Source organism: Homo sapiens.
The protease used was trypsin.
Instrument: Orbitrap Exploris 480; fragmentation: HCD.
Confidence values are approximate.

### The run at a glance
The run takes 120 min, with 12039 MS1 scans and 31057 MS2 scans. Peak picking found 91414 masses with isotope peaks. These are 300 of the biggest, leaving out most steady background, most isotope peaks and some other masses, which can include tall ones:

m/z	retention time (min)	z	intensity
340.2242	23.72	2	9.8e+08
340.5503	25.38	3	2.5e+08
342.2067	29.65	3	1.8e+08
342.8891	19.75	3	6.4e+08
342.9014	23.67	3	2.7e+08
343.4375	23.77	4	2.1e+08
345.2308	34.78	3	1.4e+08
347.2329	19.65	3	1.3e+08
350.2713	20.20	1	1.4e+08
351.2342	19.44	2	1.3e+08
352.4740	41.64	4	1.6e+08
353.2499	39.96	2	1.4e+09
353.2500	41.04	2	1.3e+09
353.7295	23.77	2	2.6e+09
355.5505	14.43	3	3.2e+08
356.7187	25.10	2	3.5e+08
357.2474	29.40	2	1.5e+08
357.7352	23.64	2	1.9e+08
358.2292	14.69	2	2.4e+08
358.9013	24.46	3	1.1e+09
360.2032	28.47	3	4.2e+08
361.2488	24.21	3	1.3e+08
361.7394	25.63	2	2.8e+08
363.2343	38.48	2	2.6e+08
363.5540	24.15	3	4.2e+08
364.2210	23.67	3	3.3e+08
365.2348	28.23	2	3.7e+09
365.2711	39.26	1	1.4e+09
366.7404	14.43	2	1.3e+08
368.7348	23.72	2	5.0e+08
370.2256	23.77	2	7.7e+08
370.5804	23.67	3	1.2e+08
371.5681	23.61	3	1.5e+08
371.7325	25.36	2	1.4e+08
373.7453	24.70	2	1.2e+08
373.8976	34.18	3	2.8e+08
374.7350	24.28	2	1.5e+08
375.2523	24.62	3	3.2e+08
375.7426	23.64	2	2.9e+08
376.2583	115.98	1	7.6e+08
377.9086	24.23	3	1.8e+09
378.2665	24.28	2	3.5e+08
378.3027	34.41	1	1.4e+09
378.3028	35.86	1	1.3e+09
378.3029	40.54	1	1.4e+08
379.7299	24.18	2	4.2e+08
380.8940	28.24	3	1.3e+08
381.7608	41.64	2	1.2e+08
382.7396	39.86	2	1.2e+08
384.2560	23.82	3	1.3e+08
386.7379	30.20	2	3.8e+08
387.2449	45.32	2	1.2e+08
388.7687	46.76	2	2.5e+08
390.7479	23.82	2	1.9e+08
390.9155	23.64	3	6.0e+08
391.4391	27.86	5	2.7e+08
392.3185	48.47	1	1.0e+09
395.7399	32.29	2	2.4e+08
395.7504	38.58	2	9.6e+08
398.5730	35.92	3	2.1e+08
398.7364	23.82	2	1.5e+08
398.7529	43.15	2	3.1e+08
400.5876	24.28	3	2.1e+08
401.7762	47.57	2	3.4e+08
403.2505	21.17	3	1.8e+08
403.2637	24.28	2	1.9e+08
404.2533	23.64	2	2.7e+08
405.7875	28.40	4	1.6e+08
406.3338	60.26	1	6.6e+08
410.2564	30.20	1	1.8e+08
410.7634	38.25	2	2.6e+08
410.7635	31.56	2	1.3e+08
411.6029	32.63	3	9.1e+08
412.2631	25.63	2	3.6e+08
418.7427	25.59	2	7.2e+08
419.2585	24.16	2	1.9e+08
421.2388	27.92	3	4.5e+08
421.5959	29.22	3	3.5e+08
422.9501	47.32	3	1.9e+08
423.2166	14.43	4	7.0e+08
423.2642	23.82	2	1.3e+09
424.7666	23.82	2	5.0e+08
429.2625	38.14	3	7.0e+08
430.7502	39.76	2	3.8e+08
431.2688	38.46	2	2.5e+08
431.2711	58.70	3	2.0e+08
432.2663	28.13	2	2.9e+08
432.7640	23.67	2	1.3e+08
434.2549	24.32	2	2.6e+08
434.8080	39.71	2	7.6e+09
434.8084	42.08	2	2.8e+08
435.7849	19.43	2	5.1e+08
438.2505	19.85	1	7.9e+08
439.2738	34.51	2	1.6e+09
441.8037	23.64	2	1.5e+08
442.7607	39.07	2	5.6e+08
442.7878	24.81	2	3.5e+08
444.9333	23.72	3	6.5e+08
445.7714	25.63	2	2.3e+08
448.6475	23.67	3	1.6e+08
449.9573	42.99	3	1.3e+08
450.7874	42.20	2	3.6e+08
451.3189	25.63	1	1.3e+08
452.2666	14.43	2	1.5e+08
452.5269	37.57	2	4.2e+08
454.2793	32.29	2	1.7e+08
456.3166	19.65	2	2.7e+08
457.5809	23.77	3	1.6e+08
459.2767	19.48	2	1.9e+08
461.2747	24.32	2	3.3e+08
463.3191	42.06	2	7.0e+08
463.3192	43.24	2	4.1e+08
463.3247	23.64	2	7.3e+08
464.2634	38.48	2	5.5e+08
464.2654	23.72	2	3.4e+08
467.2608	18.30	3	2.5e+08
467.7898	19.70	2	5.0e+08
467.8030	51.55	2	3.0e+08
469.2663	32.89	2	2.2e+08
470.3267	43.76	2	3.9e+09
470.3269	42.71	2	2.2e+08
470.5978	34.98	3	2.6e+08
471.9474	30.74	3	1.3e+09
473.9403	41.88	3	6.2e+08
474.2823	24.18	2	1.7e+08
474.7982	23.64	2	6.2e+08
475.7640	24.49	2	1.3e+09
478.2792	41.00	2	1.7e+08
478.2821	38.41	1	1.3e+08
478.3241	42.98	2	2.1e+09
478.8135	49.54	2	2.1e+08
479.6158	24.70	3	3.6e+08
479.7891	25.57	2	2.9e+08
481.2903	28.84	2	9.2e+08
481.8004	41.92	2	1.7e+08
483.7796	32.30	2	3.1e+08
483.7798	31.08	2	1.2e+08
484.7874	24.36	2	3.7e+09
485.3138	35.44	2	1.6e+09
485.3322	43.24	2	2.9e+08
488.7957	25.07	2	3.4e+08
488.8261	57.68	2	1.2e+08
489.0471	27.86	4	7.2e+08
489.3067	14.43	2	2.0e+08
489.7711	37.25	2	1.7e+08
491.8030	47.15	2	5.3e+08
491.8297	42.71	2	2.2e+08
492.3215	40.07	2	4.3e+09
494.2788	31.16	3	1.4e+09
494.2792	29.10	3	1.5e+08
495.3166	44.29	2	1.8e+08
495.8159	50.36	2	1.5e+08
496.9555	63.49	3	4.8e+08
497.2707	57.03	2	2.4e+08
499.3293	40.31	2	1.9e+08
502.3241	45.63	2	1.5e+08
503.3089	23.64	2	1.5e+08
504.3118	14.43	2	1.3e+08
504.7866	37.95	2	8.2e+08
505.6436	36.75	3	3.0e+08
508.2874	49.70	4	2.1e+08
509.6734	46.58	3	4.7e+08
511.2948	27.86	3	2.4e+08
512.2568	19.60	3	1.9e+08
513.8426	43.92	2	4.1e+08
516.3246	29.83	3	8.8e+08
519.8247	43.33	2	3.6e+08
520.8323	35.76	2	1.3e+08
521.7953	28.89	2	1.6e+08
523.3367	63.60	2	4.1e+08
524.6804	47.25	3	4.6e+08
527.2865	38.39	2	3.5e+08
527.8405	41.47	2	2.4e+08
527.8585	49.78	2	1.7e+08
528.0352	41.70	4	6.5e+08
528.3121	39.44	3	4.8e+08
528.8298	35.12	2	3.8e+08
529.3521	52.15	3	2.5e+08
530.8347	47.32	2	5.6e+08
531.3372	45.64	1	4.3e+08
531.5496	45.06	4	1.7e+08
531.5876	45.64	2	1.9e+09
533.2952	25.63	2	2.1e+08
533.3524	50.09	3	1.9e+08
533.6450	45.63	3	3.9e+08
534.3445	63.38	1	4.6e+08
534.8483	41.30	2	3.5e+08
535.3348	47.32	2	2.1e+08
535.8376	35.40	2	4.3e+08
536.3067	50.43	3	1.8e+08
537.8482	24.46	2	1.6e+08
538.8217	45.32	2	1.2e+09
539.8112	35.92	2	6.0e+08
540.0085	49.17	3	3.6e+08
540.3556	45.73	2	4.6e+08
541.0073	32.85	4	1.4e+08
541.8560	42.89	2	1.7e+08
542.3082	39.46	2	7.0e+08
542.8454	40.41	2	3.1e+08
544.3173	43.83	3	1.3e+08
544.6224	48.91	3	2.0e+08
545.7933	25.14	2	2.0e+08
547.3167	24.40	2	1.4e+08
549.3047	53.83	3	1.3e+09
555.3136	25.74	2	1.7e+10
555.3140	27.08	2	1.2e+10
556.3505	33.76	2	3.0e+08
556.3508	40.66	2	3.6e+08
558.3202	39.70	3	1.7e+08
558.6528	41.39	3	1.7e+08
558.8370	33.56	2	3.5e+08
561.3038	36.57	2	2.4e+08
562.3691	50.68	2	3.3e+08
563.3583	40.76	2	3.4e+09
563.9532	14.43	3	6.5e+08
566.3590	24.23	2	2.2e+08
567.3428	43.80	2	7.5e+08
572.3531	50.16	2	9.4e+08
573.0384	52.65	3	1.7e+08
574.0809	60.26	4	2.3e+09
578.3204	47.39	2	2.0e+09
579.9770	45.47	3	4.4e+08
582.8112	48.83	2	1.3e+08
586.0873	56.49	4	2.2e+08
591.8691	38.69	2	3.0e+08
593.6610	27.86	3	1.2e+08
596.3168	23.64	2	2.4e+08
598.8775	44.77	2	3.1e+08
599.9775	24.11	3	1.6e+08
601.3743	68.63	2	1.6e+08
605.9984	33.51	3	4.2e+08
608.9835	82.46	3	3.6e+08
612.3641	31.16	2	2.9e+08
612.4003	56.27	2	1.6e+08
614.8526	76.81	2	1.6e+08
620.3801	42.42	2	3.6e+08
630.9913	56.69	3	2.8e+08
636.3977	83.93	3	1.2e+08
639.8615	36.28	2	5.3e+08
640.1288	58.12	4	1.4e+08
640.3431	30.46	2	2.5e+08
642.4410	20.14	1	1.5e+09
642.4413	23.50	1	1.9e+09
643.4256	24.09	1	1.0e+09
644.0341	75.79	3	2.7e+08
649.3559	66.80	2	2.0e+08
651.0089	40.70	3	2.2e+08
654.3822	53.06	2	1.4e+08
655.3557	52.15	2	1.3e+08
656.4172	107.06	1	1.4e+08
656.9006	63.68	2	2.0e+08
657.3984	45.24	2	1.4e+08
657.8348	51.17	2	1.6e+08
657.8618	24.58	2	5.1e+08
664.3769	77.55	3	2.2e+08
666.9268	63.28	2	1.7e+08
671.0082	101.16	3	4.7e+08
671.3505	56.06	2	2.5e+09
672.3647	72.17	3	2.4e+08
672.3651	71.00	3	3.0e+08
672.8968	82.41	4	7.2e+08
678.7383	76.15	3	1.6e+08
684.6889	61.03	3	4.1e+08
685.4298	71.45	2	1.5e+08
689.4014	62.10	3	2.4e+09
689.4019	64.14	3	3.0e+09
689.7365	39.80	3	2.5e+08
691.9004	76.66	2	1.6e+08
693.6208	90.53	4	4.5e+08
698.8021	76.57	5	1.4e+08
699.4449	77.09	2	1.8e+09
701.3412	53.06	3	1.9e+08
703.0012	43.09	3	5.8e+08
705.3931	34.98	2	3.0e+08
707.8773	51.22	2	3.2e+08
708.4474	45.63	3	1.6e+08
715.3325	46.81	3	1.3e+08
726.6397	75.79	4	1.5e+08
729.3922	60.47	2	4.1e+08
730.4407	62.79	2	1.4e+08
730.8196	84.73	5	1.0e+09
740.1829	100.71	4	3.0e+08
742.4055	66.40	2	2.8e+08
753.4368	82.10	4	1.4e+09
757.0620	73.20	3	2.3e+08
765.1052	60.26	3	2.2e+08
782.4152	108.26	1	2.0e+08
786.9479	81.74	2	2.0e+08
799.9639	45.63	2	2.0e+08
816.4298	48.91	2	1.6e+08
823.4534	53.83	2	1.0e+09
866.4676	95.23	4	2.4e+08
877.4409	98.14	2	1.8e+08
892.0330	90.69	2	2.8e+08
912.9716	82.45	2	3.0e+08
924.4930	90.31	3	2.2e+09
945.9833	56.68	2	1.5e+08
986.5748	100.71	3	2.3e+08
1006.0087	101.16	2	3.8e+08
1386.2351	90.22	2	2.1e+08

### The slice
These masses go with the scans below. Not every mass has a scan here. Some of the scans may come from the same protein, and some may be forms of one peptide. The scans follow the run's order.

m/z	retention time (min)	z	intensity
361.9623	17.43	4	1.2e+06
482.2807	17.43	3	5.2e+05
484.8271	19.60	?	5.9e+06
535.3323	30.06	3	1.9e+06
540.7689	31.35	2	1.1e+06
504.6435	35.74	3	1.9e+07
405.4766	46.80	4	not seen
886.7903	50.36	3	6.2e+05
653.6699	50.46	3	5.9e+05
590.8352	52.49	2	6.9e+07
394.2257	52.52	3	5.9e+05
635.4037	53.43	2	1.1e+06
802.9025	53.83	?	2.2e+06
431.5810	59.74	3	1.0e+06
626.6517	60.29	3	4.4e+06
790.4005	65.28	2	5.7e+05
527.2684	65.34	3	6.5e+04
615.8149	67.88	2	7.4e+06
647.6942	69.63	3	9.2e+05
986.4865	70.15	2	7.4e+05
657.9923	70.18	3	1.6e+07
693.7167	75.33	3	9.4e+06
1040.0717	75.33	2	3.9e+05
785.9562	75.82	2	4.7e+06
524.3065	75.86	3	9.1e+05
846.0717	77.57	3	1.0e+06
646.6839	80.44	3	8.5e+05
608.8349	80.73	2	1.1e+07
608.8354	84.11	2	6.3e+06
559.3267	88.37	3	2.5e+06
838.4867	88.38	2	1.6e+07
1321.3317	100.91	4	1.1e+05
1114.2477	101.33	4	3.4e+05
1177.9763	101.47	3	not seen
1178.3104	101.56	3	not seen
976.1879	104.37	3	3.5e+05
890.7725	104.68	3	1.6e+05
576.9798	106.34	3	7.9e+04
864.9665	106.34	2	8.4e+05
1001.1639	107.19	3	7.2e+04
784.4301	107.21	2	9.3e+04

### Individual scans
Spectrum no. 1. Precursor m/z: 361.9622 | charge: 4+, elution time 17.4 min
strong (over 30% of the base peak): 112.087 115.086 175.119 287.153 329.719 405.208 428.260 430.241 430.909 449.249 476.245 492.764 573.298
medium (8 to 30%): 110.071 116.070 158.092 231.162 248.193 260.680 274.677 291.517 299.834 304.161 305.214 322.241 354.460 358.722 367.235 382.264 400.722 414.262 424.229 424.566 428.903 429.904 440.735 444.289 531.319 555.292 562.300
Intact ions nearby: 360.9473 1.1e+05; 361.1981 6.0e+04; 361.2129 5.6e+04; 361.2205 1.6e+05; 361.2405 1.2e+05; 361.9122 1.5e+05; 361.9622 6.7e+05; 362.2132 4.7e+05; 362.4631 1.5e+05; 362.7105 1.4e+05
Candidates:
1. [TMTpro]-RSPARPATER [99%]
Fragment ions: 112.087 = R-NH3 immonium | 158.092 = y1-NH3 | 175.119 = y1 | 231.162 = b1++ | 274.677 = b2++ | 287.153 = y5++ | 291.517 = b5+++ | 299.834 = y8+++ | 304.161 = y2 | 305.214 = cleaved tag | 358.722 = b4++ | 400.722 = y7++ | 405.208 = y3 | 428.260 = b5-NH3++ | 440.735 = y8-NH3++ | 449.249 = y8++ | 476.245 = y4 | 492.764 = y9++ | 531.319 = b2-NH3 | 555.292 = y5-H2O | 573.298 = y5

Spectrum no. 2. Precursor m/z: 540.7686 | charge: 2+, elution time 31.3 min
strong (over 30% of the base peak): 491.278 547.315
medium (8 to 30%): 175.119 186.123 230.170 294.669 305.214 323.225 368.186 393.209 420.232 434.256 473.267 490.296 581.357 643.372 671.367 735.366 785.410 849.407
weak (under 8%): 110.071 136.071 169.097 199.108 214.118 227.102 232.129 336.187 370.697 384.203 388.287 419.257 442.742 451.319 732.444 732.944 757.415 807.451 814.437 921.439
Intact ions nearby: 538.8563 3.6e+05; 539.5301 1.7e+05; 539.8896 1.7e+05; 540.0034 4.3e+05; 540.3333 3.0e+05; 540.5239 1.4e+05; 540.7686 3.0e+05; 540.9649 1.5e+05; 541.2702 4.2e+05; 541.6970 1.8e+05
Candidates:
1. [TMTpro]-EGPM[Oxidation]NVN [65%]
Fragment ions: 214.118 = y2-H2O | 232.129 = y2 | 305.214 = cleaved tag | 434.256 = b1 | 473.267 = b2-H2O | 491.278 = b2 | 671.367 = b4-CH4SO | 735.366 = b4 | 785.410 = b5-CH4SO | 849.407 = b5

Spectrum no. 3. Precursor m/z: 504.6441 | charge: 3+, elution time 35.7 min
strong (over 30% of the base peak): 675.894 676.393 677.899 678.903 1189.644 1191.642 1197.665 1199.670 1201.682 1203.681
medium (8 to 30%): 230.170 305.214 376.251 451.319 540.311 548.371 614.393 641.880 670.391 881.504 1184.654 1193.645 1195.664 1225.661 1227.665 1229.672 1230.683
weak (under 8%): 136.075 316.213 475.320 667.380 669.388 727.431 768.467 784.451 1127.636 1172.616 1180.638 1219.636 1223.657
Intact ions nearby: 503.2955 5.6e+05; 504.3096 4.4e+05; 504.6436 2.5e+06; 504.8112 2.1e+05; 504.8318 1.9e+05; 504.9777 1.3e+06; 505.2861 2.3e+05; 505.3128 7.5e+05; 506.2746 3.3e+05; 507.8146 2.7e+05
Candidates: not identified

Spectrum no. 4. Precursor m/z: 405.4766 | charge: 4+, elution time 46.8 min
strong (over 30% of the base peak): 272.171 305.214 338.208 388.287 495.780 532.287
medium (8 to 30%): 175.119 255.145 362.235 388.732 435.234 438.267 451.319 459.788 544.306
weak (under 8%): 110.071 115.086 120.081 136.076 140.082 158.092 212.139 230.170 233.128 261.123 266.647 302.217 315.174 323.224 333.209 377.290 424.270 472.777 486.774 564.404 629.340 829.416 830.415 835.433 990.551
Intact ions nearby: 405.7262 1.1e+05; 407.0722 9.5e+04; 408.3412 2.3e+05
Candidates:
1. [TMTpro]-RVDTVDPPYPR [99%]
Fragment ions: 136.076 = Y immonium | 158.092 = y1-NH3 | 175.119 = y1 | 233.128 = int. PY-CO | 255.145 = y2-NH3 | 261.123 = int. PY | 266.647 = y4++ | 272.171 = y2 | 305.214 = cleaved tag | 315.174 = y5++ | 338.208 = b3++ | 388.732 = b4++ | 435.234 = y3 | 438.267 = b5++ | 486.774 = b6-H2O++ | 495.780 = b6++ | 532.287 = y4 | 544.306 = b7++ | 629.340 = y5 | 990.551 = b6

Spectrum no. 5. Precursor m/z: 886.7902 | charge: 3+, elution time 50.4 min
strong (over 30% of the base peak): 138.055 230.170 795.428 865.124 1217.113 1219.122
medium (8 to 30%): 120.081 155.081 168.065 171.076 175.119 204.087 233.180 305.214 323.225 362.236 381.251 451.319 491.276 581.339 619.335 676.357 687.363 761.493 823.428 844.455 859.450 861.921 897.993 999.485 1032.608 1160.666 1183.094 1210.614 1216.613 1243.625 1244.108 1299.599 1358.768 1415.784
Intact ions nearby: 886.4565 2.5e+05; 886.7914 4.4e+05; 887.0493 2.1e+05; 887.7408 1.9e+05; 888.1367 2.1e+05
Candidates:
1. [TMTpro]-GEQGFM[Oxidation]GNTGPTGAVGDRGPK[TMTpro] via the M+1 peak [99%]
Fragment ions: 120.081 = F immonium | 305.214 = cleaved tag | 362.236 = b1 | 381.251 = y4++ | 451.319 = y1 | 491.276 = b2 | 619.335 = b3 | 676.357 = b4 | 761.493 = y4 | 795.428 = a5 | 823.428 = b5 | 844.455 = y15++ | 865.124 = prec-CH4SO+++ | 1032.608 = y7 | 1160.666 = y9 | 1299.599 = b10 | 1358.768 = y11 | 1415.784 = y12

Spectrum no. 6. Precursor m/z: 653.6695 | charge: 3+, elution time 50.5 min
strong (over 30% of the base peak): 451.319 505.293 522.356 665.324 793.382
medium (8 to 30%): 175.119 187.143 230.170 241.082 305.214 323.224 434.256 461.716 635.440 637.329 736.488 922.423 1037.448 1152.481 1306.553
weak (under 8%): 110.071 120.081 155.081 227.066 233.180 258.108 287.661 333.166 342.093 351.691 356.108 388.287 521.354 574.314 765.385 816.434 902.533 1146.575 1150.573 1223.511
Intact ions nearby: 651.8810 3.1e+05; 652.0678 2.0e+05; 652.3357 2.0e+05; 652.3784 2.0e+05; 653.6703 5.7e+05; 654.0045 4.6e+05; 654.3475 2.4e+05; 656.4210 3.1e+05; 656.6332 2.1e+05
Candidates:
1. [TMTpro]-EAC[Carbamidomethyl]QEDDATIAK[TMTpro] [99%]
Fragment ions: 258.108 = int. QE | 305.214 = cleaved tag | 434.256 = b1 | 451.319 = y1 | 505.293 = b2 | 522.356 = y2 | 635.440 = y3 | 637.329 = a3 | 665.324 = b3 | 736.488 = y4 | 765.385 = a4 | 793.382 = b4 | 922.423 = b5 | 1037.448 = b6 | 1152.481 = b7 | 1223.511 = b8 | 1306.553 = b9-H2O

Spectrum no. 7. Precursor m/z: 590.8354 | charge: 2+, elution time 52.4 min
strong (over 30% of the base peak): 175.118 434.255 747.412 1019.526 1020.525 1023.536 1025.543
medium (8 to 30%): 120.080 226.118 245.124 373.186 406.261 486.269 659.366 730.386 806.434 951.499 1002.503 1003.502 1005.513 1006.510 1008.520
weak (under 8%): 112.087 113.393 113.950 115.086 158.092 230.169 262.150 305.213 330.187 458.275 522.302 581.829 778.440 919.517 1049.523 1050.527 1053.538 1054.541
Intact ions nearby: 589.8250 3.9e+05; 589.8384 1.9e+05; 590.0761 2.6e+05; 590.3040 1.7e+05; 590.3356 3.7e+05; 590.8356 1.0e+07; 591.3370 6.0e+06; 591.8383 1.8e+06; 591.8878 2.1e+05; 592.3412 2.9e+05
Candidates:
1. [TMTpro]-Q[Deamidated]PQFISR [99%]
Fragment ions: 112.087 = R-NH3 immonium | 120.080 = F immonium | 158.092 = y1-NH3 | 175.118 = y1 | 245.124 = y2-NH3 | 262.150 = y2 | 305.213 = cleaved tag | 373.186 = int. PQF | 406.261 = a1 | 434.255 = b1 | 486.269 = int. PQFI | 522.302 = y4 | 581.829 = prec-H2O++ | 659.366 = b3 | 730.386 = y6-NH3 | 747.412 = y6 | 778.440 = a4 | 806.434 = b4 | 919.517 = b5

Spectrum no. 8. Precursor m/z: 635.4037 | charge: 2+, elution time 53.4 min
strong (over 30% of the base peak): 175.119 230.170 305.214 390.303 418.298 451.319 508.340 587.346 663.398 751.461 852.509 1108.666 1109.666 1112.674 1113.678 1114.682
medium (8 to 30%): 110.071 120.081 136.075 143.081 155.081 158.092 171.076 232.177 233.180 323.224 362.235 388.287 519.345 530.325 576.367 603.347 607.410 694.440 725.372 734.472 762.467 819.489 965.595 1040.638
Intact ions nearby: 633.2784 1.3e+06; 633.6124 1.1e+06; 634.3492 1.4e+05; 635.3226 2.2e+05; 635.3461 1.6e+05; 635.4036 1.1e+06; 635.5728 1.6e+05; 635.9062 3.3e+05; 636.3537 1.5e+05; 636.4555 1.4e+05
Candidates:
1. [TMTpro]-ITGSVGK[TMTpro] [99%]
Fragment ions: 305.214 = cleaved tag | 390.303 = a1 | 418.298 = b1 | 451.319 = y1 | 508.340 = y2 | 519.345 = b2 | 576.367 = b3 | 607.410 = y3 | 663.398 = b4 | 694.440 = y4 | 734.472 = a5 | 751.461 = y5 | 762.467 = b5 | 819.489 = b6 | 852.509 = y6

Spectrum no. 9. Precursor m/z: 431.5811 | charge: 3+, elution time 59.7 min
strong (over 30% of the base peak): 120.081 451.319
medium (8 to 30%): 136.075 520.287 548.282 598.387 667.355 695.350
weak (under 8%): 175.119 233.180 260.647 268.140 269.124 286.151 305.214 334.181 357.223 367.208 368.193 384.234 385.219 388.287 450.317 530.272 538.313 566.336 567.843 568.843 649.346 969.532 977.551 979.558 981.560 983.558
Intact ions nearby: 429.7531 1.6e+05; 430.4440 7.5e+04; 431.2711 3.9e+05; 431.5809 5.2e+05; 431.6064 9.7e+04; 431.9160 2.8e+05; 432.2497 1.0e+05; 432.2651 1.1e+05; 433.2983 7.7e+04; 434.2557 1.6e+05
Candidates:
1. ERVYFFK[TMTpro] [99%]
Fragment ions: 120.081 = F immonium | 136.075 = Y immonium | 268.140 = b2-H2O | 269.124 = b2-NH3 | 286.151 = b2 | 305.214 = cleaved tag | 357.223 = a3 | 367.208 = b3-H2O | 368.193 = b3-NH3 | 385.219 = b3 | 451.319 = y1 | 520.287 = a4 | 530.272 = b4-H2O | 548.282 = b4 | 598.387 = y2 | 667.355 = a5 | 695.350 = b5

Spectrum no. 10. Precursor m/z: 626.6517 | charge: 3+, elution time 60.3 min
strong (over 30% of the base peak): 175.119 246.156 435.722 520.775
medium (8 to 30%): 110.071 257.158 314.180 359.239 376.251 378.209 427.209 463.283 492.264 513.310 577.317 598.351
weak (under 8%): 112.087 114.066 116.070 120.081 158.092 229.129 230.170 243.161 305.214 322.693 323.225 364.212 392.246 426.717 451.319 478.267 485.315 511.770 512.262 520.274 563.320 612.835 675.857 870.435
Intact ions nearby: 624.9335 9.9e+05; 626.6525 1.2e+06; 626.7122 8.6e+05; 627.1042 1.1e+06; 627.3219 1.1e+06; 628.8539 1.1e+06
Candidates:
1. [TMTpro]-AHNQDLGLAGSC[Trioxidation]LAR [85%]
Fragment ions: 110.071 = H immonium | 112.087 = R-NH3 immonium | 158.092 = y1-NH3 | 175.119 = y1 | 229.129 = y2-NH3 | 246.156 = y2 | 257.158 = b2++ | 305.214 = cleaved tag | 314.180 = b3++ | 359.239 = y3 | 376.251 = b1 | 378.209 = b4++ | 426.717 = b5-H2O++ | 427.209 = b5-NH3++ | 435.722 = b5++ | 485.315 = a2 | 492.264 = b6++ | 511.770 = b7-H2O++ | 512.262 = b7-NH3++ | 513.310 = b2 | 520.775 = b7++ | 577.317 = b8++ | 612.835 = b9++ | 675.857 = b11-H2O++ | 870.435 = b5

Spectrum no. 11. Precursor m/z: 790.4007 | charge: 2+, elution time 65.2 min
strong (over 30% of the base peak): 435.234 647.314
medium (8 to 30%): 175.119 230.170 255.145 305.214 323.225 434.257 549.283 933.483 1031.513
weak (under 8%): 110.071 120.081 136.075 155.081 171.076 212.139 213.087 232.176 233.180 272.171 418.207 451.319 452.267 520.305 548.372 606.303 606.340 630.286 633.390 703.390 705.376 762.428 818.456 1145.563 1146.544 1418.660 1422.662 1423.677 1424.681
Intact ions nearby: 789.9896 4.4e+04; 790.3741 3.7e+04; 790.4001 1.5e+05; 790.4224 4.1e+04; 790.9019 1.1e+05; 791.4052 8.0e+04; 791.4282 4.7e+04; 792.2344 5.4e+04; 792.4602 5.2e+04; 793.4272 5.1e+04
Candidates:
1. [TMTpro]-EDGVLDPDYPR [99%]
Fragment ions: 136.075 = Y immonium | 175.119 = y1 | 213.087 = int. DP | 255.145 = y2-NH3 | 272.171 = y2 | 305.214 = cleaved tag | 418.207 = y3-NH3 | 434.257 = b1 | 435.234 = y3 | 549.283 = b2 | 606.303 = b3 | 630.286 = y5-NH3 | 647.314 = y5 | 705.376 = b4 | 818.456 = b5 | 933.483 = b6 | 1031.513 = y9 | 1145.563 = b8 | 1146.544 = y10

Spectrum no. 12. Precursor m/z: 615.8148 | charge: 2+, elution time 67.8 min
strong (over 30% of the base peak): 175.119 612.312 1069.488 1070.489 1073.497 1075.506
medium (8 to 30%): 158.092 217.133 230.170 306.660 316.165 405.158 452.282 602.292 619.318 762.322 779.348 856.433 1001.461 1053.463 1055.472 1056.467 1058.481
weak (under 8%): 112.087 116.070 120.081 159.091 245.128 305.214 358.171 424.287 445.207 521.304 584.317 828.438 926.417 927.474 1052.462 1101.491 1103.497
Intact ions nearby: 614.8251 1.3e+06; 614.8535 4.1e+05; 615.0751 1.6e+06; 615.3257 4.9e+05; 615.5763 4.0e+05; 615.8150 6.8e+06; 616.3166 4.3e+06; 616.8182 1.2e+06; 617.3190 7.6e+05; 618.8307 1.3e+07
Candidates:
1. [TMTpro]-FC[Carbamidomethyl]PFAER [99%]
Fragment ions: 112.087 = R-NH3 immonium | 120.081 = F immonium | 158.092 = y1-NH3 | 175.119 = y1 | 305.214 = cleaved tag | 316.165 = int. PFA | 358.171 = y3-NH3 | 405.158 = int. C[Carbamidomethyl]PF | 424.287 = a1 | 445.207 = int. PFAE | 452.282 = b1 | 584.317 = a2 | 602.292 = y5-NH3 | 612.312 = b2 | 619.318 = y5 | 762.322 = y6-NH3 | 779.348 = y6 | 828.438 = a4 | 856.433 = b4 | 927.474 = b5

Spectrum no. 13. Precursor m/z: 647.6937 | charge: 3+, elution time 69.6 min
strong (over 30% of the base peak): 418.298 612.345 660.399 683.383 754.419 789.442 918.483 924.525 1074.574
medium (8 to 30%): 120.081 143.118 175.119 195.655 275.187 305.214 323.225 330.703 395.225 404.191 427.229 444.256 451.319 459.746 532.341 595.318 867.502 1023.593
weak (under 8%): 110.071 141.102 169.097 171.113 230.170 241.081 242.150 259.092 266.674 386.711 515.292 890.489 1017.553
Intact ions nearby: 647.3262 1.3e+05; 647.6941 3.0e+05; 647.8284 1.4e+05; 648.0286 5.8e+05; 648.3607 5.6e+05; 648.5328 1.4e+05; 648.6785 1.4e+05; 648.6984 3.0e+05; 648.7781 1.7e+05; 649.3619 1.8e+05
Candidates:
1. [TMTpro]-INQEEVGLAAPAPTAR [99%]
Fragment ions: 141.102 = int. AP-CO | 143.118 = int. GL-CO | 169.097 = int. AP | 171.113 = int. GL | 175.119 = y1 | 241.081 = int. EE-H2O | 242.150 = int. GLA | 259.092 = int. EE | 305.214 = cleaved tag | 418.298 = b1 | 427.229 = y4-NH3 | 444.256 = y4 | 515.292 = y5 | 532.341 = b2 | 595.318 = y6-NH3 | 612.345 = y6 | 660.399 = b3 | 683.383 = y7 | 754.419 = y8 | 789.442 = b4 | 867.502 = y9 | 890.489 = a5 | 918.483 = b5 | 924.525 = y10 | 1017.553 = b6 | 1023.593 = y11 | 1074.574 = b7

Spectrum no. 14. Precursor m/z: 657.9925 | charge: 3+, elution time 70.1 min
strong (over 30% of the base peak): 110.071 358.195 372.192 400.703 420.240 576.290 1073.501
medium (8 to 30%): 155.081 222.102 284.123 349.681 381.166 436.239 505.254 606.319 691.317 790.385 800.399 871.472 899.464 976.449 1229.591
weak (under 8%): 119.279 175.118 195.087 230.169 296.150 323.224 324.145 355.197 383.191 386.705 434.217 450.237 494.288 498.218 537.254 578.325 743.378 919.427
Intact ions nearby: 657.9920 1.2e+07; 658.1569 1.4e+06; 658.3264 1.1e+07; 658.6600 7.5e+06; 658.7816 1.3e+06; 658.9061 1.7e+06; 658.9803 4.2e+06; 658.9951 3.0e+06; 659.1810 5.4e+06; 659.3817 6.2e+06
Candidates:
1. [TMTpro]-DWHGVPGQ[Deamidated]VDAAMAGR [99%]
Fragment ions: 110.071 = H immonium | 155.081 = int. PG | 175.118 = y1 | 195.087 = int. HG | 284.123 = int. PGQ[Deamidated] | 296.150 = int. WH-CO | 324.145 = int. WH | 372.192 = b3++ | 381.166 = int. WHG | 383.191 = int. VPGQ[Deamidated] | 400.703 = b4++ | 420.240 = b1 | 434.217 = y4 | 450.237 = b5++ | 498.218 = int. PGQ[Deamidated]VD | 505.254 = y5 | 537.254 = y11++ | 576.290 = y6 | 578.325 = a2 | 606.319 = b2 | 691.317 = y7 | 743.378 = b3 | 790.385 = y8 | 800.399 = b4 | 871.472 = a5 | 899.464 = b5 | 919.427 = y9 | 976.449 = y10 | 1073.501 = y11 | 1229.591 = y13

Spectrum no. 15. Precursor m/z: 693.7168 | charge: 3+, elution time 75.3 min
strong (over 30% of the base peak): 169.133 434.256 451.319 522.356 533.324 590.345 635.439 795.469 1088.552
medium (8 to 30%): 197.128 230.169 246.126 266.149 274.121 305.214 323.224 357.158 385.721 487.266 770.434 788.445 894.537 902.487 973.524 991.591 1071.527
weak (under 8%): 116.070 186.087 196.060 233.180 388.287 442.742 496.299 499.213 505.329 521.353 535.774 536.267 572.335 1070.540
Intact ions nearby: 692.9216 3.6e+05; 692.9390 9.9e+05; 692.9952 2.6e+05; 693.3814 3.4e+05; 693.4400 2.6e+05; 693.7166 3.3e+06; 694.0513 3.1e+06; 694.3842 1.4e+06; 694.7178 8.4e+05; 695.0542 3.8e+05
Candidates:
1. [TMTpro]-EVGPTNADPVC[Carbamidomethyl]LAK[TMTpro] [99%]
Fragment ions: 169.133 = int. PV-CO | 186.087 = int. NA | 197.128 = int. PV | 246.126 = int. C[Carbamidomethyl]L-CO | 274.121 = int. C[Carbamidomethyl]L | 305.214 = cleaved tag | 357.158 = int. PVC[Carbamidomethyl] | 434.256 = b1 | 451.319 = y1 | 496.299 = y6++ | 499.213 = int. PTNAD | 505.329 = a2 | 522.356 = y2 | 533.324 = b2 | 572.335 = b3-H2O | 590.345 = b3 | 635.439 = y3 | 770.434 = b5-H2O | 788.445 = b5 | 795.469 = y4 | 894.537 = y5 | 902.487 = b6 | 973.524 = b7 | 991.591 = y6 | 1070.540 = b8-H2O | 1071.527 = b8-NH3 | 1088.552 = b8

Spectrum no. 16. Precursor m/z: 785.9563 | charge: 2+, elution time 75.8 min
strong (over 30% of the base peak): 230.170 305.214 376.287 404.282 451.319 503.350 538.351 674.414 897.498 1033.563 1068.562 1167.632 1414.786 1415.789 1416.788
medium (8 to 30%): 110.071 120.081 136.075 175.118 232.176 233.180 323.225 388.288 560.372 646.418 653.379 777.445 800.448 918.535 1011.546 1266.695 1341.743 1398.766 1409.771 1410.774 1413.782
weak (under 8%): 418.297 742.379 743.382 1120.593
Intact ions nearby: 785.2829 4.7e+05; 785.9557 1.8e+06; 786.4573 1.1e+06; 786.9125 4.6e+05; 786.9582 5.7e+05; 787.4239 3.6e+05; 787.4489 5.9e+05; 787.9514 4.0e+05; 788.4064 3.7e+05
Candidates:
1. [TMTpro]-VVGNPFDSK[TMTpro] [99%]
Fragment ions: 120.081 = F immonium | 305.214 = cleaved tag | 376.287 = a1 | 404.282 = b1 | 451.319 = y1 | 503.350 = b2 | 538.351 = y2 | 560.372 = b3 | 646.418 = a4 | 653.379 = y3 | 674.414 = b4 | 777.445 = prec-NH3++ | 800.448 = y4 | 897.498 = y5 | 918.535 = b6 | 1011.546 = y6 | 1033.563 = b7 | 1068.562 = y7 | 1120.593 = b8 | 1167.632 = y8

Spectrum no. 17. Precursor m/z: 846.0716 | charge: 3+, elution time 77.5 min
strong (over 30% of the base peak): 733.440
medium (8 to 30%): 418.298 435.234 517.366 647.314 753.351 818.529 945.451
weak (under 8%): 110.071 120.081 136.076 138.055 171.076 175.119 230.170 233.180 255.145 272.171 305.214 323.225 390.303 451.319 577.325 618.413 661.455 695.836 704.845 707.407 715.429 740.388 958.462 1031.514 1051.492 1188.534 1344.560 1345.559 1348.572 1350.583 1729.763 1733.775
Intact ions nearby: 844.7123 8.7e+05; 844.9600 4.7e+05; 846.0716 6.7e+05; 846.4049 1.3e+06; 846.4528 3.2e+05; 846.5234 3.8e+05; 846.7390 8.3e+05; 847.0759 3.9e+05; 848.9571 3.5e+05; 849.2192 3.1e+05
Against scan 11, this peptide measures about 956.41 Da heavier. Shared peaks include scan 11's y1, y2, y3, y5 and y9.
Candidates:
1. [TMTpro]-GSQYW[Dioxidation]RFEDGVLDPDYPR [90%]
Fragment ions: 120.081 = F immonium | 136.076 = Y immonium | 175.119 = y1 | 255.145 = y2-NH3 | 272.171 = y2 | 305.214 = cleaved tag | 435.234 = y3 | 577.325 = b3 | 647.314 = y5 | 695.836 = b8++ | 740.388 = b4 | 753.351 = b9++ | 945.451 = b13++ | 958.462 = b5 | 1031.514 = y9 | 1051.492 = b15++

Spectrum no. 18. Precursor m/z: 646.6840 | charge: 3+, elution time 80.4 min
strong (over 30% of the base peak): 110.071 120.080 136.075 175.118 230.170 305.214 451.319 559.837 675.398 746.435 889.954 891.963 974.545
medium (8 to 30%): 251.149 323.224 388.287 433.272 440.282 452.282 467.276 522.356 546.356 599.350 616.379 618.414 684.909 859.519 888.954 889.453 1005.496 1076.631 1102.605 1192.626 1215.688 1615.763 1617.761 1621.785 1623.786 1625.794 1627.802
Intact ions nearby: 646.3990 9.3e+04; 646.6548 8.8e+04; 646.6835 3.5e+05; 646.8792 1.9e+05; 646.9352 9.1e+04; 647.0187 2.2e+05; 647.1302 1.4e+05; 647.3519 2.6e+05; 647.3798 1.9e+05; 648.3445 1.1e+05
Candidates:
1. [TMTpro]-FFFSGDK[TMTpro]YYR [80%]
Fragment ions: 120.080 = F immonium | 136.075 = Y immonium | 175.118 = y1 | 305.214 = cleaved tag | 452.282 = b1 | 467.276 = y4++ | 599.350 = b2 | 1005.496 = b6 | 1192.626 = y7

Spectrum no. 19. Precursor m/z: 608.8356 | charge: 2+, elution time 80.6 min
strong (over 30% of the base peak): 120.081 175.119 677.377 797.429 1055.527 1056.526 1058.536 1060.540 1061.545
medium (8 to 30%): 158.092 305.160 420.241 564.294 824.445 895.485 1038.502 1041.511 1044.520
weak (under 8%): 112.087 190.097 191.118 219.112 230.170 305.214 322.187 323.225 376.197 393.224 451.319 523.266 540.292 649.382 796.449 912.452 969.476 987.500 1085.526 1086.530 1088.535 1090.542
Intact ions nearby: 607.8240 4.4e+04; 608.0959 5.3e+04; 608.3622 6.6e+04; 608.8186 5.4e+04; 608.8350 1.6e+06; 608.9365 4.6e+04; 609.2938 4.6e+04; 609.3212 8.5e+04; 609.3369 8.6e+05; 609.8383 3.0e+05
Candidates:
1. [TMTpro]-N[Deamidated]GSLFAFR [99%]
Fragment ions: 112.087 = R-NH3 immonium | 120.081 = F immonium | 158.092 = y1-NH3 | 175.119 = y1 | 191.118 = int. FA-CO | 219.112 = int. FA | 305.160 = y2-NH3 | 305.214 = cleaved tag | 322.187 = y2 | 376.197 = y3-NH3 | 393.224 = y3 | 420.241 = b1 | 523.266 = y4-NH3 | 540.292 = y4 | 564.294 = b3 | 649.382 = a4 | 677.377 = b4 | 796.449 = a5 | 797.429 = y7 | 824.445 = b5 | 895.485 = b6

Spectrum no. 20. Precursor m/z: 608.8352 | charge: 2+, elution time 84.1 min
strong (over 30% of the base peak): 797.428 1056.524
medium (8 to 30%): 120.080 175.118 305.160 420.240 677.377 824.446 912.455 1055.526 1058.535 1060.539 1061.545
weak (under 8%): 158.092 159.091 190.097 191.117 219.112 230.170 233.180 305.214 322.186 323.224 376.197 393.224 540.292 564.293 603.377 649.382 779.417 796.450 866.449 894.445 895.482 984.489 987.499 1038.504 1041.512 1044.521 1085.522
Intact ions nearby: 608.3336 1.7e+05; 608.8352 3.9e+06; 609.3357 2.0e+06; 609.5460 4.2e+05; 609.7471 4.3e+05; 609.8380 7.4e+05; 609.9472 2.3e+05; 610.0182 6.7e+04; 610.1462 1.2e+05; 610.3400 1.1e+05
The same precursor as scan 19, but 3 min later. Recurring here: scan 19's b4, b5, b6, y1, y2, y3, y4 and y7.
Candidates:
1. [TMTpro]-N[Deamidated]GSLFAFR [99%]
Fragment ions: 120.080 = F immonium | 158.092 = y1-NH3 | 175.118 = y1 | 191.117 = int. FA-CO | 219.112 = int. FA | 305.160 = y2-NH3 | 305.214 = cleaved tag | 322.186 = y2 | 376.197 = y3-NH3 | 393.224 = y3 | 420.240 = b1 | 540.292 = y4 | 564.293 = b3 | 649.382 = a4 | 677.377 = b4 | 779.417 = y7-H2O | 796.450 = a5 | 797.428 = y7 | 824.446 = b5 | 895.482 = b6

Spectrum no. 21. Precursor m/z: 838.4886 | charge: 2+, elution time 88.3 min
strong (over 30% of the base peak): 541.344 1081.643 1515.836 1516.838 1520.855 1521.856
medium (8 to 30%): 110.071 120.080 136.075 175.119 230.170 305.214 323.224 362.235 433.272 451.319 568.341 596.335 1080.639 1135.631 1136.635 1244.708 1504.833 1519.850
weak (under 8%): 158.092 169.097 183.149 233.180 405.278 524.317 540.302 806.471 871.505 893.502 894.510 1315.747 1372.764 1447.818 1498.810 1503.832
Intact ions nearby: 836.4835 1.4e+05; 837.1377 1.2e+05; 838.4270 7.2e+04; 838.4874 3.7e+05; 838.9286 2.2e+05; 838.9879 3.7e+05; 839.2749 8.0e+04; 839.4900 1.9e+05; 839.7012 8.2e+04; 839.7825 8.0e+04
Candidates:
1. [TMTpro]-GAYPLSIEPIGVR [99%]
Fragment ions: 136.075 = Y immonium | 158.092 = y1-NH3 | 175.119 = y1 | 305.214 = cleaved tag | 362.235 = b1 | 405.278 = a2 | 433.272 = b2 | 524.317 = y5-NH3 | 540.302 = int. PLSIE | 541.344 = y5 | 568.341 = a3 | 596.335 = b3 | 806.471 = b5 | 893.502 = b6 | 894.510 = b6 isotope | 1080.639 = y10 | 1135.631 = b8

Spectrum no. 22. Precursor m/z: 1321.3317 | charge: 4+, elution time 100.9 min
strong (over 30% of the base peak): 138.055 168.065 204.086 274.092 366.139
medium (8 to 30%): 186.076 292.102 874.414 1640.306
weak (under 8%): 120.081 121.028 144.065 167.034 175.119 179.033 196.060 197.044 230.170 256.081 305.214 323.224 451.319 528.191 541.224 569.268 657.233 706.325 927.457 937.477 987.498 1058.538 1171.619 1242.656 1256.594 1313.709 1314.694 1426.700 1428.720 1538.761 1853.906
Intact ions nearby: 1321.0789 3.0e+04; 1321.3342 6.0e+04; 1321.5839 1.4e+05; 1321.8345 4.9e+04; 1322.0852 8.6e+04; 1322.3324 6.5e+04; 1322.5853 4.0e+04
Candidates:
1. [TMTpro]-N[Glycan:HexNAc4Hex5NeuAc2]ISDGFDGIPDNVDAALALPAHSYSGR via the M+1 peak [90%]
Fragment ions: 120.081 = F immonium | 138.055 = HexNAc fragment oxonium | 144.065 = HexNAc fragment oxonium | 168.065 = HexNAc-2H2O oxonium | 175.119 = y1 | 186.076 = HexNAc-H2O oxonium | 204.086 = HexNAc oxonium | 274.092 = NeuAc-H2O oxonium | 292.102 = NeuAc oxonium | 305.214 = cleaved tag | 366.139 = HexHexNAc oxonium | 528.191 = Hex2HexNAc oxonium | 541.224 = int. PDNVD | 569.268 = y5 | 657.233 = HexHexNAcNeuAc oxonium | 706.325 = y6 | 874.414 = y8 | 927.457 = y18++ | 987.498 = y9 | 1058.538 = y10 | 1171.619 = y11 | 1242.656 = y12 | 1428.720 = y14 | 1538.761 = Y0++ | 1640.306 = Y1++ | 1853.906 = y18

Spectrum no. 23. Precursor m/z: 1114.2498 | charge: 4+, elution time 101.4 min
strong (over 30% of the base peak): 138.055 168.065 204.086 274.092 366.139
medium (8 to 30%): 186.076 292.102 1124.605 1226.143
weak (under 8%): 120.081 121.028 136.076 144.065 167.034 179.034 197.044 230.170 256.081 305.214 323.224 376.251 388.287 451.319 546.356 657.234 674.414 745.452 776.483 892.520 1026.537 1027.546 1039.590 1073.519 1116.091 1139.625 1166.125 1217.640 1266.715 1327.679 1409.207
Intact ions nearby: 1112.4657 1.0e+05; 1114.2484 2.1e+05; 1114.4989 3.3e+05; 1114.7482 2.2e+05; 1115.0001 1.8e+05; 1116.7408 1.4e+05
Candidates:
1. [TMTpro]-AGLQAFFQVQEC[Carbamidomethyl]N[Glycan:HexNAc4Hex5NeuAc2]K[TMTpro] via the M+1 peak [90%]
Fragment ions: 120.081 = F immonium | 138.055 = HexNAc fragment oxonium | 144.065 = HexNAc fragment oxonium | 168.065 = HexNAc-2H2O oxonium | 186.076 = HexNAc-H2O oxonium | 204.086 = HexNAc oxonium | 274.092 = NeuAc-H2O oxonium | 292.102 = NeuAc oxonium | 305.214 = cleaved tag | 366.139 = HexHexNAc oxonium | 376.251 = b1 | 451.319 = y1 | 546.356 = b3 | 657.234 = HexHexNAcNeuAc oxonium | 674.414 = b4 | 745.452 = b5 | 892.520 = b6 | 1039.590 = b7 | 1124.605 = Y0++ | 1226.143 = Y1++ | 1266.715 = b9 | 1327.679 = Y2++

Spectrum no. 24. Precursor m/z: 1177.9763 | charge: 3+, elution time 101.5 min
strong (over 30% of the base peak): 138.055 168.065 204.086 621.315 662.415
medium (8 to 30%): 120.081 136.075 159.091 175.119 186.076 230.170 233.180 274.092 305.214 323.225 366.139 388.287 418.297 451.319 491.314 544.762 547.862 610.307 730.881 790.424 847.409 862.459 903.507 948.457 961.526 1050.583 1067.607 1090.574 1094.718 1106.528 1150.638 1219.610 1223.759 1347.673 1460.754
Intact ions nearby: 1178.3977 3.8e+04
Candidates:
1. [TMTpro]-GGSDPETTGIQIWSEVFTVEK[TMTpro]PGGK[TMTpro] [90%]
Fragment ions: 120.081 = F immonium | 159.091 = W immonium | 305.214 = cleaved tag | 451.319 = y1 | 491.314 = y2-NH3 | 547.862 = y5++ | 621.315 = b4 | 662.415 = y4 | 847.409 = b6 | 948.457 = b7 | 1094.718 = y5 | 1106.528 = b9 | 1219.610 = b10 | 1223.759 = y6 | 1347.673 = b11 | 1460.754 = b12

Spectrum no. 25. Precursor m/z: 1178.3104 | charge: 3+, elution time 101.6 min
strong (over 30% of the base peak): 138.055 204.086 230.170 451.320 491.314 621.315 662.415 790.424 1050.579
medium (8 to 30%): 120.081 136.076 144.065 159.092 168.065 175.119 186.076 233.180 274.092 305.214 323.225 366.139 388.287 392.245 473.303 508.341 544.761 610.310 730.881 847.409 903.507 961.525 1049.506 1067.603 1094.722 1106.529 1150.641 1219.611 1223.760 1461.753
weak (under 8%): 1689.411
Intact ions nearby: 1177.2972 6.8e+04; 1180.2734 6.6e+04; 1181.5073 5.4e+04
Candidates:
1. [TMTpro]-GGSDPETTGIQIWSEVFTVEK[TMTpro]PGGK[TMTpro] via the M+1 peak [90%]
Fragment ions: 120.081 = F immonium | 159.092 = W immonium | 305.214 = cleaved tag | 451.320 = y1 | 491.314 = y2-NH3 | 508.341 = y2 | 621.315 = b4 | 662.415 = y4 | 847.409 = b6 | 1049.506 = b8 | 1094.722 = y5 | 1106.529 = b9 | 1219.611 = b10 | 1223.760 = y6

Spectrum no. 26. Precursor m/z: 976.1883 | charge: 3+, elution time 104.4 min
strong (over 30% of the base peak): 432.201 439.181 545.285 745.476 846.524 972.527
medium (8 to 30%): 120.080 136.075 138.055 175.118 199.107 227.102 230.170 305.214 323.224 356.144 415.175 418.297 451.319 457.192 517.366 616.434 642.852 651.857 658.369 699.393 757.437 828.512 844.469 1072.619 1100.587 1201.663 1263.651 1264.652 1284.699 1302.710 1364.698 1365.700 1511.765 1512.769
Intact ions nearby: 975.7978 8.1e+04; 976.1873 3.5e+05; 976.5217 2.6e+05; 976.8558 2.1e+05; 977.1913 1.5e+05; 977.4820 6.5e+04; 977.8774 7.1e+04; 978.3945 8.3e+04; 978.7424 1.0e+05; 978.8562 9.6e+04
Candidates:
1. [TMTpro]-LVVETPEETLFTYQGASVILPC[Carbamidomethyl]R [99%]
Fragment ions: 120.080 = F immonium | 136.075 = Y immonium | 175.118 = y1 | 199.107 = int. TP | 227.102 = int. PE | 305.214 = cleaved tag | 356.144 = int. PEE | 415.175 = y3-NH3 | 418.297 = b1 | 432.201 = y3 | 457.192 = int. ETPE | 517.366 = b2 | 545.285 = y4 | 616.434 = b3 | 658.369 = y5 | 745.476 = b4 | 757.437 = y6 | 828.512 = b5-H2O | 844.469 = y7 | 846.524 = b5 | 972.527 = y9 | 1072.619 = b7 | 1100.587 = y10 | 1201.663 = b8 | 1263.651 = y11 | 1264.652 = y11 isotope | 1284.699 = b9-H2O | 1302.710 = b9 | 1364.698 = y12 | 1365.700 = y12 isotope | 1511.765 = y13 | 1512.769 = y13 isotope

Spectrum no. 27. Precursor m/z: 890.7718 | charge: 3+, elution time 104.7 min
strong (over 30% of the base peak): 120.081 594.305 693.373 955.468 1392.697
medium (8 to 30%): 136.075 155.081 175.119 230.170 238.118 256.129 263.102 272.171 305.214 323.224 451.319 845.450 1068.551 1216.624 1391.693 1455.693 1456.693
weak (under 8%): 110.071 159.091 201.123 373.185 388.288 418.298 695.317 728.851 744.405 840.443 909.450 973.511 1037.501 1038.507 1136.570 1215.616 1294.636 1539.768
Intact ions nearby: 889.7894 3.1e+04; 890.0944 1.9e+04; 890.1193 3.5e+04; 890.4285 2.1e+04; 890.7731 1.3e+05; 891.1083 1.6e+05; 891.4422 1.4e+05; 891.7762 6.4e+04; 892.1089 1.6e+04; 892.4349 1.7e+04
Candidates:
1. [TMTpro]-SSDVFDIFPGTYQTLEM[Oxidation]FPR [98%]
Fragment ions: 120.081 = F immonium | 136.075 = Y immonium | 155.081 = int. PG | 175.119 = y1 | 238.118 = int. PGT-H2O | 256.129 = int. PGT | 263.102 = int. FD | 272.171 = y2 | 305.214 = cleaved tag | 594.305 = b3 | 693.373 = b4 | 695.317 = y5 | 744.405 = y6-CH4SO | 840.443 = b5 | 845.450 = y7-CH4SO | 909.450 = y7 | 955.468 = b6 | 973.511 = y8-CH4SO | 1037.501 = y8 | 1038.507 = y8 isotope | 1068.551 = b7 | 1136.570 = y9-CH4SO | 1215.616 = b8 | 1216.624 = b8 isotope | 1294.636 = y11-CH4SO | 1391.693 = y12-CH4SO | 1392.697 = y12-CH4SO isotope | 1455.693 = y12 | 1456.693 = y12 isotope

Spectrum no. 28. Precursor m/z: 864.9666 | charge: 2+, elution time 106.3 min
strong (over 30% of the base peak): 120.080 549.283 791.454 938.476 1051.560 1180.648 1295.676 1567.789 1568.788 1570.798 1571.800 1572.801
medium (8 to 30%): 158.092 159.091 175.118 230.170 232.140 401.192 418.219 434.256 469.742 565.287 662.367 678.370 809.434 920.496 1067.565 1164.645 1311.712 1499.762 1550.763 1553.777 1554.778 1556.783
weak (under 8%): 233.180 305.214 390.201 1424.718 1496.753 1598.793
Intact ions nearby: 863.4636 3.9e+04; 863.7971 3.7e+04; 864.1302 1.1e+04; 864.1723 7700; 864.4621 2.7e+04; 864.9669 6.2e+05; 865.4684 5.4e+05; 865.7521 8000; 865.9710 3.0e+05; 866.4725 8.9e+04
Candidates:
1. [TMTpro]-EDIFELLFWGR [99%]
Fragment ions: 120.080 = F immonium | 158.092 = y1-NH3 | 159.091 = W immonium | 175.118 = y1 | 232.140 = y2 | 305.214 = cleaved tag | 390.201 = int. IFE | 401.192 = y3-NH3 | 418.219 = y3 | 434.256 = b1 | 549.283 = b2 | 565.287 = y4 | 662.367 = b3 | 678.370 = y5 | 791.454 = y6 | 809.434 = b4 | 920.496 = y7 | 938.476 = b5 | 1051.560 = b6 | 1067.565 = y8 | 1164.645 = b7 | 1180.648 = y9 | 1295.676 = y10 | 1311.712 = b8

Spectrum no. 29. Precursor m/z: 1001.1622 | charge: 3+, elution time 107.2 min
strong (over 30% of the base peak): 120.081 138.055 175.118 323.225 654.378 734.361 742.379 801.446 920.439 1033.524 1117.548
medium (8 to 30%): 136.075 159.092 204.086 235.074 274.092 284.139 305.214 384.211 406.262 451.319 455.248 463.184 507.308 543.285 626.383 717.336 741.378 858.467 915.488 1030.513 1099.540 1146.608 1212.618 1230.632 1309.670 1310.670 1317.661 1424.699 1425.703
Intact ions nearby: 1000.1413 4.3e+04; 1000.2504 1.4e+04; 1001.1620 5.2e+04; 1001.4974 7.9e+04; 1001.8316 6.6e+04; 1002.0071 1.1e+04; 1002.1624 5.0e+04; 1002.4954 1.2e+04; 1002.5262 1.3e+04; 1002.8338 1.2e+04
Candidates:
1. [TMTpro]-TTFFGGN[Deamidated]SISM[Oxidation]IDYLIWPWFER [99%]
Fragment ions: 120.081 = F immonium | 136.075 = Y immonium | 159.092 = W immonium | 175.118 = y1 | 235.074 = int. SM[Oxidation] | 284.139 = int. WP | 305.214 = cleaved tag | 406.262 = b1 | 463.184 = int. SM[Oxidation]ID | 507.308 = b2 | 626.383 = a3 | 654.378 = b3 | 717.336 = y5-NH3 | 734.361 = y5 | 801.446 = b4 | 858.467 = b5 | 915.488 = b6 | 920.439 = y6 | 1030.513 = b7 | 1033.524 = y7 | 1099.540 = b8-H2O | 1117.548 = b8 | 1146.608 = y8 | 1212.618 = b9-H2O | 1230.632 = b9 | 1309.670 = y9 | 1310.670 = y9 isotope | 1317.661 = b10 | 1424.699 = y10 | 1425.703 = y10 isotope

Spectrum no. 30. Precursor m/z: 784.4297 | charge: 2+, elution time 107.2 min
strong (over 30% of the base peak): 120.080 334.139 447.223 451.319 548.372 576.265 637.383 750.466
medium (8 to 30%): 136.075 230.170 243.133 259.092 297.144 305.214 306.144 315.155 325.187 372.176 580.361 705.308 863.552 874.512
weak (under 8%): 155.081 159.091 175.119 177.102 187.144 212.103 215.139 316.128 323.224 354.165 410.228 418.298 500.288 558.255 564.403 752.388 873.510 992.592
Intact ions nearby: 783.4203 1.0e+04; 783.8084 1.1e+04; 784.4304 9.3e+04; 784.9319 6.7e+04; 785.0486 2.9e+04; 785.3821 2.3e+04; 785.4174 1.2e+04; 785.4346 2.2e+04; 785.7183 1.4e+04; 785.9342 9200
Candidates:
1. [Acetyl]-SGFLEELLGEK[TMTpro] [99%]
Fragment ions: 120.080 = F immonium | 215.139 = int. LE-CO | 243.133 = int. LE | 259.092 = int. EE | 305.214 = cleaved tag | 306.144 = a3 | 316.128 = b3-H2O | 334.139 = b3 | 354.165 = int. LEE-H2O | 372.176 = int. LEE | 447.223 = b4 | 451.319 = y1 | 558.255 = b5-H2O | 576.265 = b5 | 580.361 = y2 | 637.383 = y3 | 705.308 = b6 | 750.466 = y4 | 863.552 = y5 | 992.592 = y6

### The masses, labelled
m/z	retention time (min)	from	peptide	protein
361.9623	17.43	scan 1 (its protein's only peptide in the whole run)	[TMTpro]-RSPARPATER	JPH2 (rests on one peptide)
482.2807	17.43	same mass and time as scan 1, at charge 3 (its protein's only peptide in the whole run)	[TMTpro]-RSPARPATER	JPH2 (rests on one peptide)
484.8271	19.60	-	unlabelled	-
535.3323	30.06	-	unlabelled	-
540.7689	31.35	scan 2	[TMTpro]-EGPM[Oxidation]NVN (uncertain)	MNDA, if the peptide is right
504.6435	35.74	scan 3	unlabelled	-
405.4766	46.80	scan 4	[TMTpro]-RVDTVDPPYPR	VTN
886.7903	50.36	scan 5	[TMTpro]-GEQGFM[Oxidation]GNTGPTGAVGDRGPK[TMTpro] via the M+1 peak	COL4A2
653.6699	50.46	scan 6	[TMTpro]-EAC[Carbamidomethyl]QEDDATIAK[TMTpro]	HAPLN3
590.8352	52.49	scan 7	[TMTpro]-Q[Deamidated]PQFISR	VTN (or a close relative)
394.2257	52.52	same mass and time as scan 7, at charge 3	[TMTpro]-Q[Deamidated]PQFISR	VTN (or a close relative)
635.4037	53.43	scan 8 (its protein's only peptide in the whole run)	[TMTpro]-ITGSVGK[TMTpro]	VPS13C (rests on one peptide)
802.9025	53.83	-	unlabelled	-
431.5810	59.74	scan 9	ERVYFFK[TMTpro]	VTN
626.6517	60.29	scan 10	[TMTpro]-AHNQDLGLAGSC[Trioxidation]LAR	COL4A2
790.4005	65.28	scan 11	[TMTpro]-EDGVLDPDYPR	VTN
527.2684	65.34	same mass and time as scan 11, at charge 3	[TMTpro]-EDGVLDPDYPR	VTN
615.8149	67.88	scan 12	[TMTpro]-FC[Carbamidomethyl]PFAER	GSTO1
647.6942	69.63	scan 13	[TMTpro]-INQEEVGLAAPAPTAR	MNDA
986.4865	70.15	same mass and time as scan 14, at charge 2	[TMTpro]-DWHGVPGQ[Deamidated]VDAAMAGR	VTN
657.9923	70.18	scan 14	[TMTpro]-DWHGVPGQ[Deamidated]VDAAMAGR	VTN
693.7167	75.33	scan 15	[TMTpro]-EVGPTNADPVC[Carbamidomethyl]LAK[TMTpro]	CP
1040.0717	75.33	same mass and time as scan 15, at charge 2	[TMTpro]-EVGPTNADPVC[Carbamidomethyl]LAK[TMTpro]	CP
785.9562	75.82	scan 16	[TMTpro]-VVGNPFDSK[TMTpro]	ALDH2
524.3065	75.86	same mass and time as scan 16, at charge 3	[TMTpro]-VVGNPFDSK[TMTpro]	ALDH2
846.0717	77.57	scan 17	[TMTpro]-GSQYW[Dioxidation]RFEDGVLDPDYPR	VTN
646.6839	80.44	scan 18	[TMTpro]-FFFSGDK[TMTpro]YYR (uncertain)	VTN, if the peptide is right
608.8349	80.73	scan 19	[TMTpro]-N[Deamidated]GSLFAFR	VTN
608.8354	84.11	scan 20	[TMTpro]-N[Deamidated]GSLFAFR	VTN
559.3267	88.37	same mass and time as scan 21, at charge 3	[TMTpro]-GAYPLSIEPIGVR	CP
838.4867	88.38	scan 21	[TMTpro]-GAYPLSIEPIGVR	CP
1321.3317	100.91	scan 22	[TMTpro]-N[Glycan:HexNAc4Hex5NeuAc2]ISDGFDGIPDNVDAALALPAHSYSGR via the M+1 peak	VTN
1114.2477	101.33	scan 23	[TMTpro]-AGLQAFFQVQEC[Carbamidomethyl]N[Glycan:HexNAc4Hex5NeuAc2]K[TMTpro] via the M+1 peak	CP
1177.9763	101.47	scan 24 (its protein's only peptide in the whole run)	[TMTpro]-GGSDPETTGIQIWSEVFTVEK[TMTpro]PGGK[TMTpro]	ATL3 (rests on one peptide)
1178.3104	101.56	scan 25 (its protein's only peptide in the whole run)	[TMTpro]-GGSDPETTGIQIWSEVFTVEK[TMTpro]PGGK[TMTpro] via the M+1 peak	ATL3 (rests on one peptide)
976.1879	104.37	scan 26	[TMTpro]-LVVETPEETLFTYQGASVILPC[Carbamidomethyl]R	HAPLN3
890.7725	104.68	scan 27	[TMTpro]-SSDVFDIFPGTYQTLEM[Oxidation]FPR	CP
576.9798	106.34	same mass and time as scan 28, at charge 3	[TMTpro]-EDIFELLFWGR	VTN
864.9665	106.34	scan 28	[TMTpro]-EDIFELLFWGR	VTN
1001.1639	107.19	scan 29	[TMTpro]-TTFFGGN[Deamidated]SISM[Oxidation]IDYLIWPWFER	GSTO1
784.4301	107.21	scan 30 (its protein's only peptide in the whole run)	[Acetyl]-SGFLEELLGEK[TMTpro]	NXN (rests on one peptide)

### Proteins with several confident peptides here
- Scans 4, 7, 9, 11, 14, 17, 19, 20, 22 and 28: 9 peptides of Vitronectin (VTN, P04004). These scans cover residues 169-176, 224-275, 314-324, 331-353 and 453-463 of its 478 residues. 1 of the peptides could also come from a close relative. Scan 18 may belong here too.
- Scans 5 and 10: 2 peptides of Collagen alpha-2(IV) chain (COL4A2, P08572). These scans cover residues 1350-1370 and 1526-1540 of its 1712 residues.
- Scans 6 and 26: 2 peptides of Hyaluronan and proteoglycan link protein 3 (HAPLN3, Q96S86). These scans cover residues 49-71 and 284-295 of its 360 residues.
- Scans 12 and 29: 2 peptides of Glutathione S-transferase omega-1 (GSTO1, P78417). These scans cover residues 31-37 and 162-183 of its 241 residues.
- Scans 15, 21, 23 and 27: 4 peptides of Ceruloplasmin (CP, P00450). These scans cover residues 346-359, 469-481, 524-537 and 1012-1031 of its 1065 residues.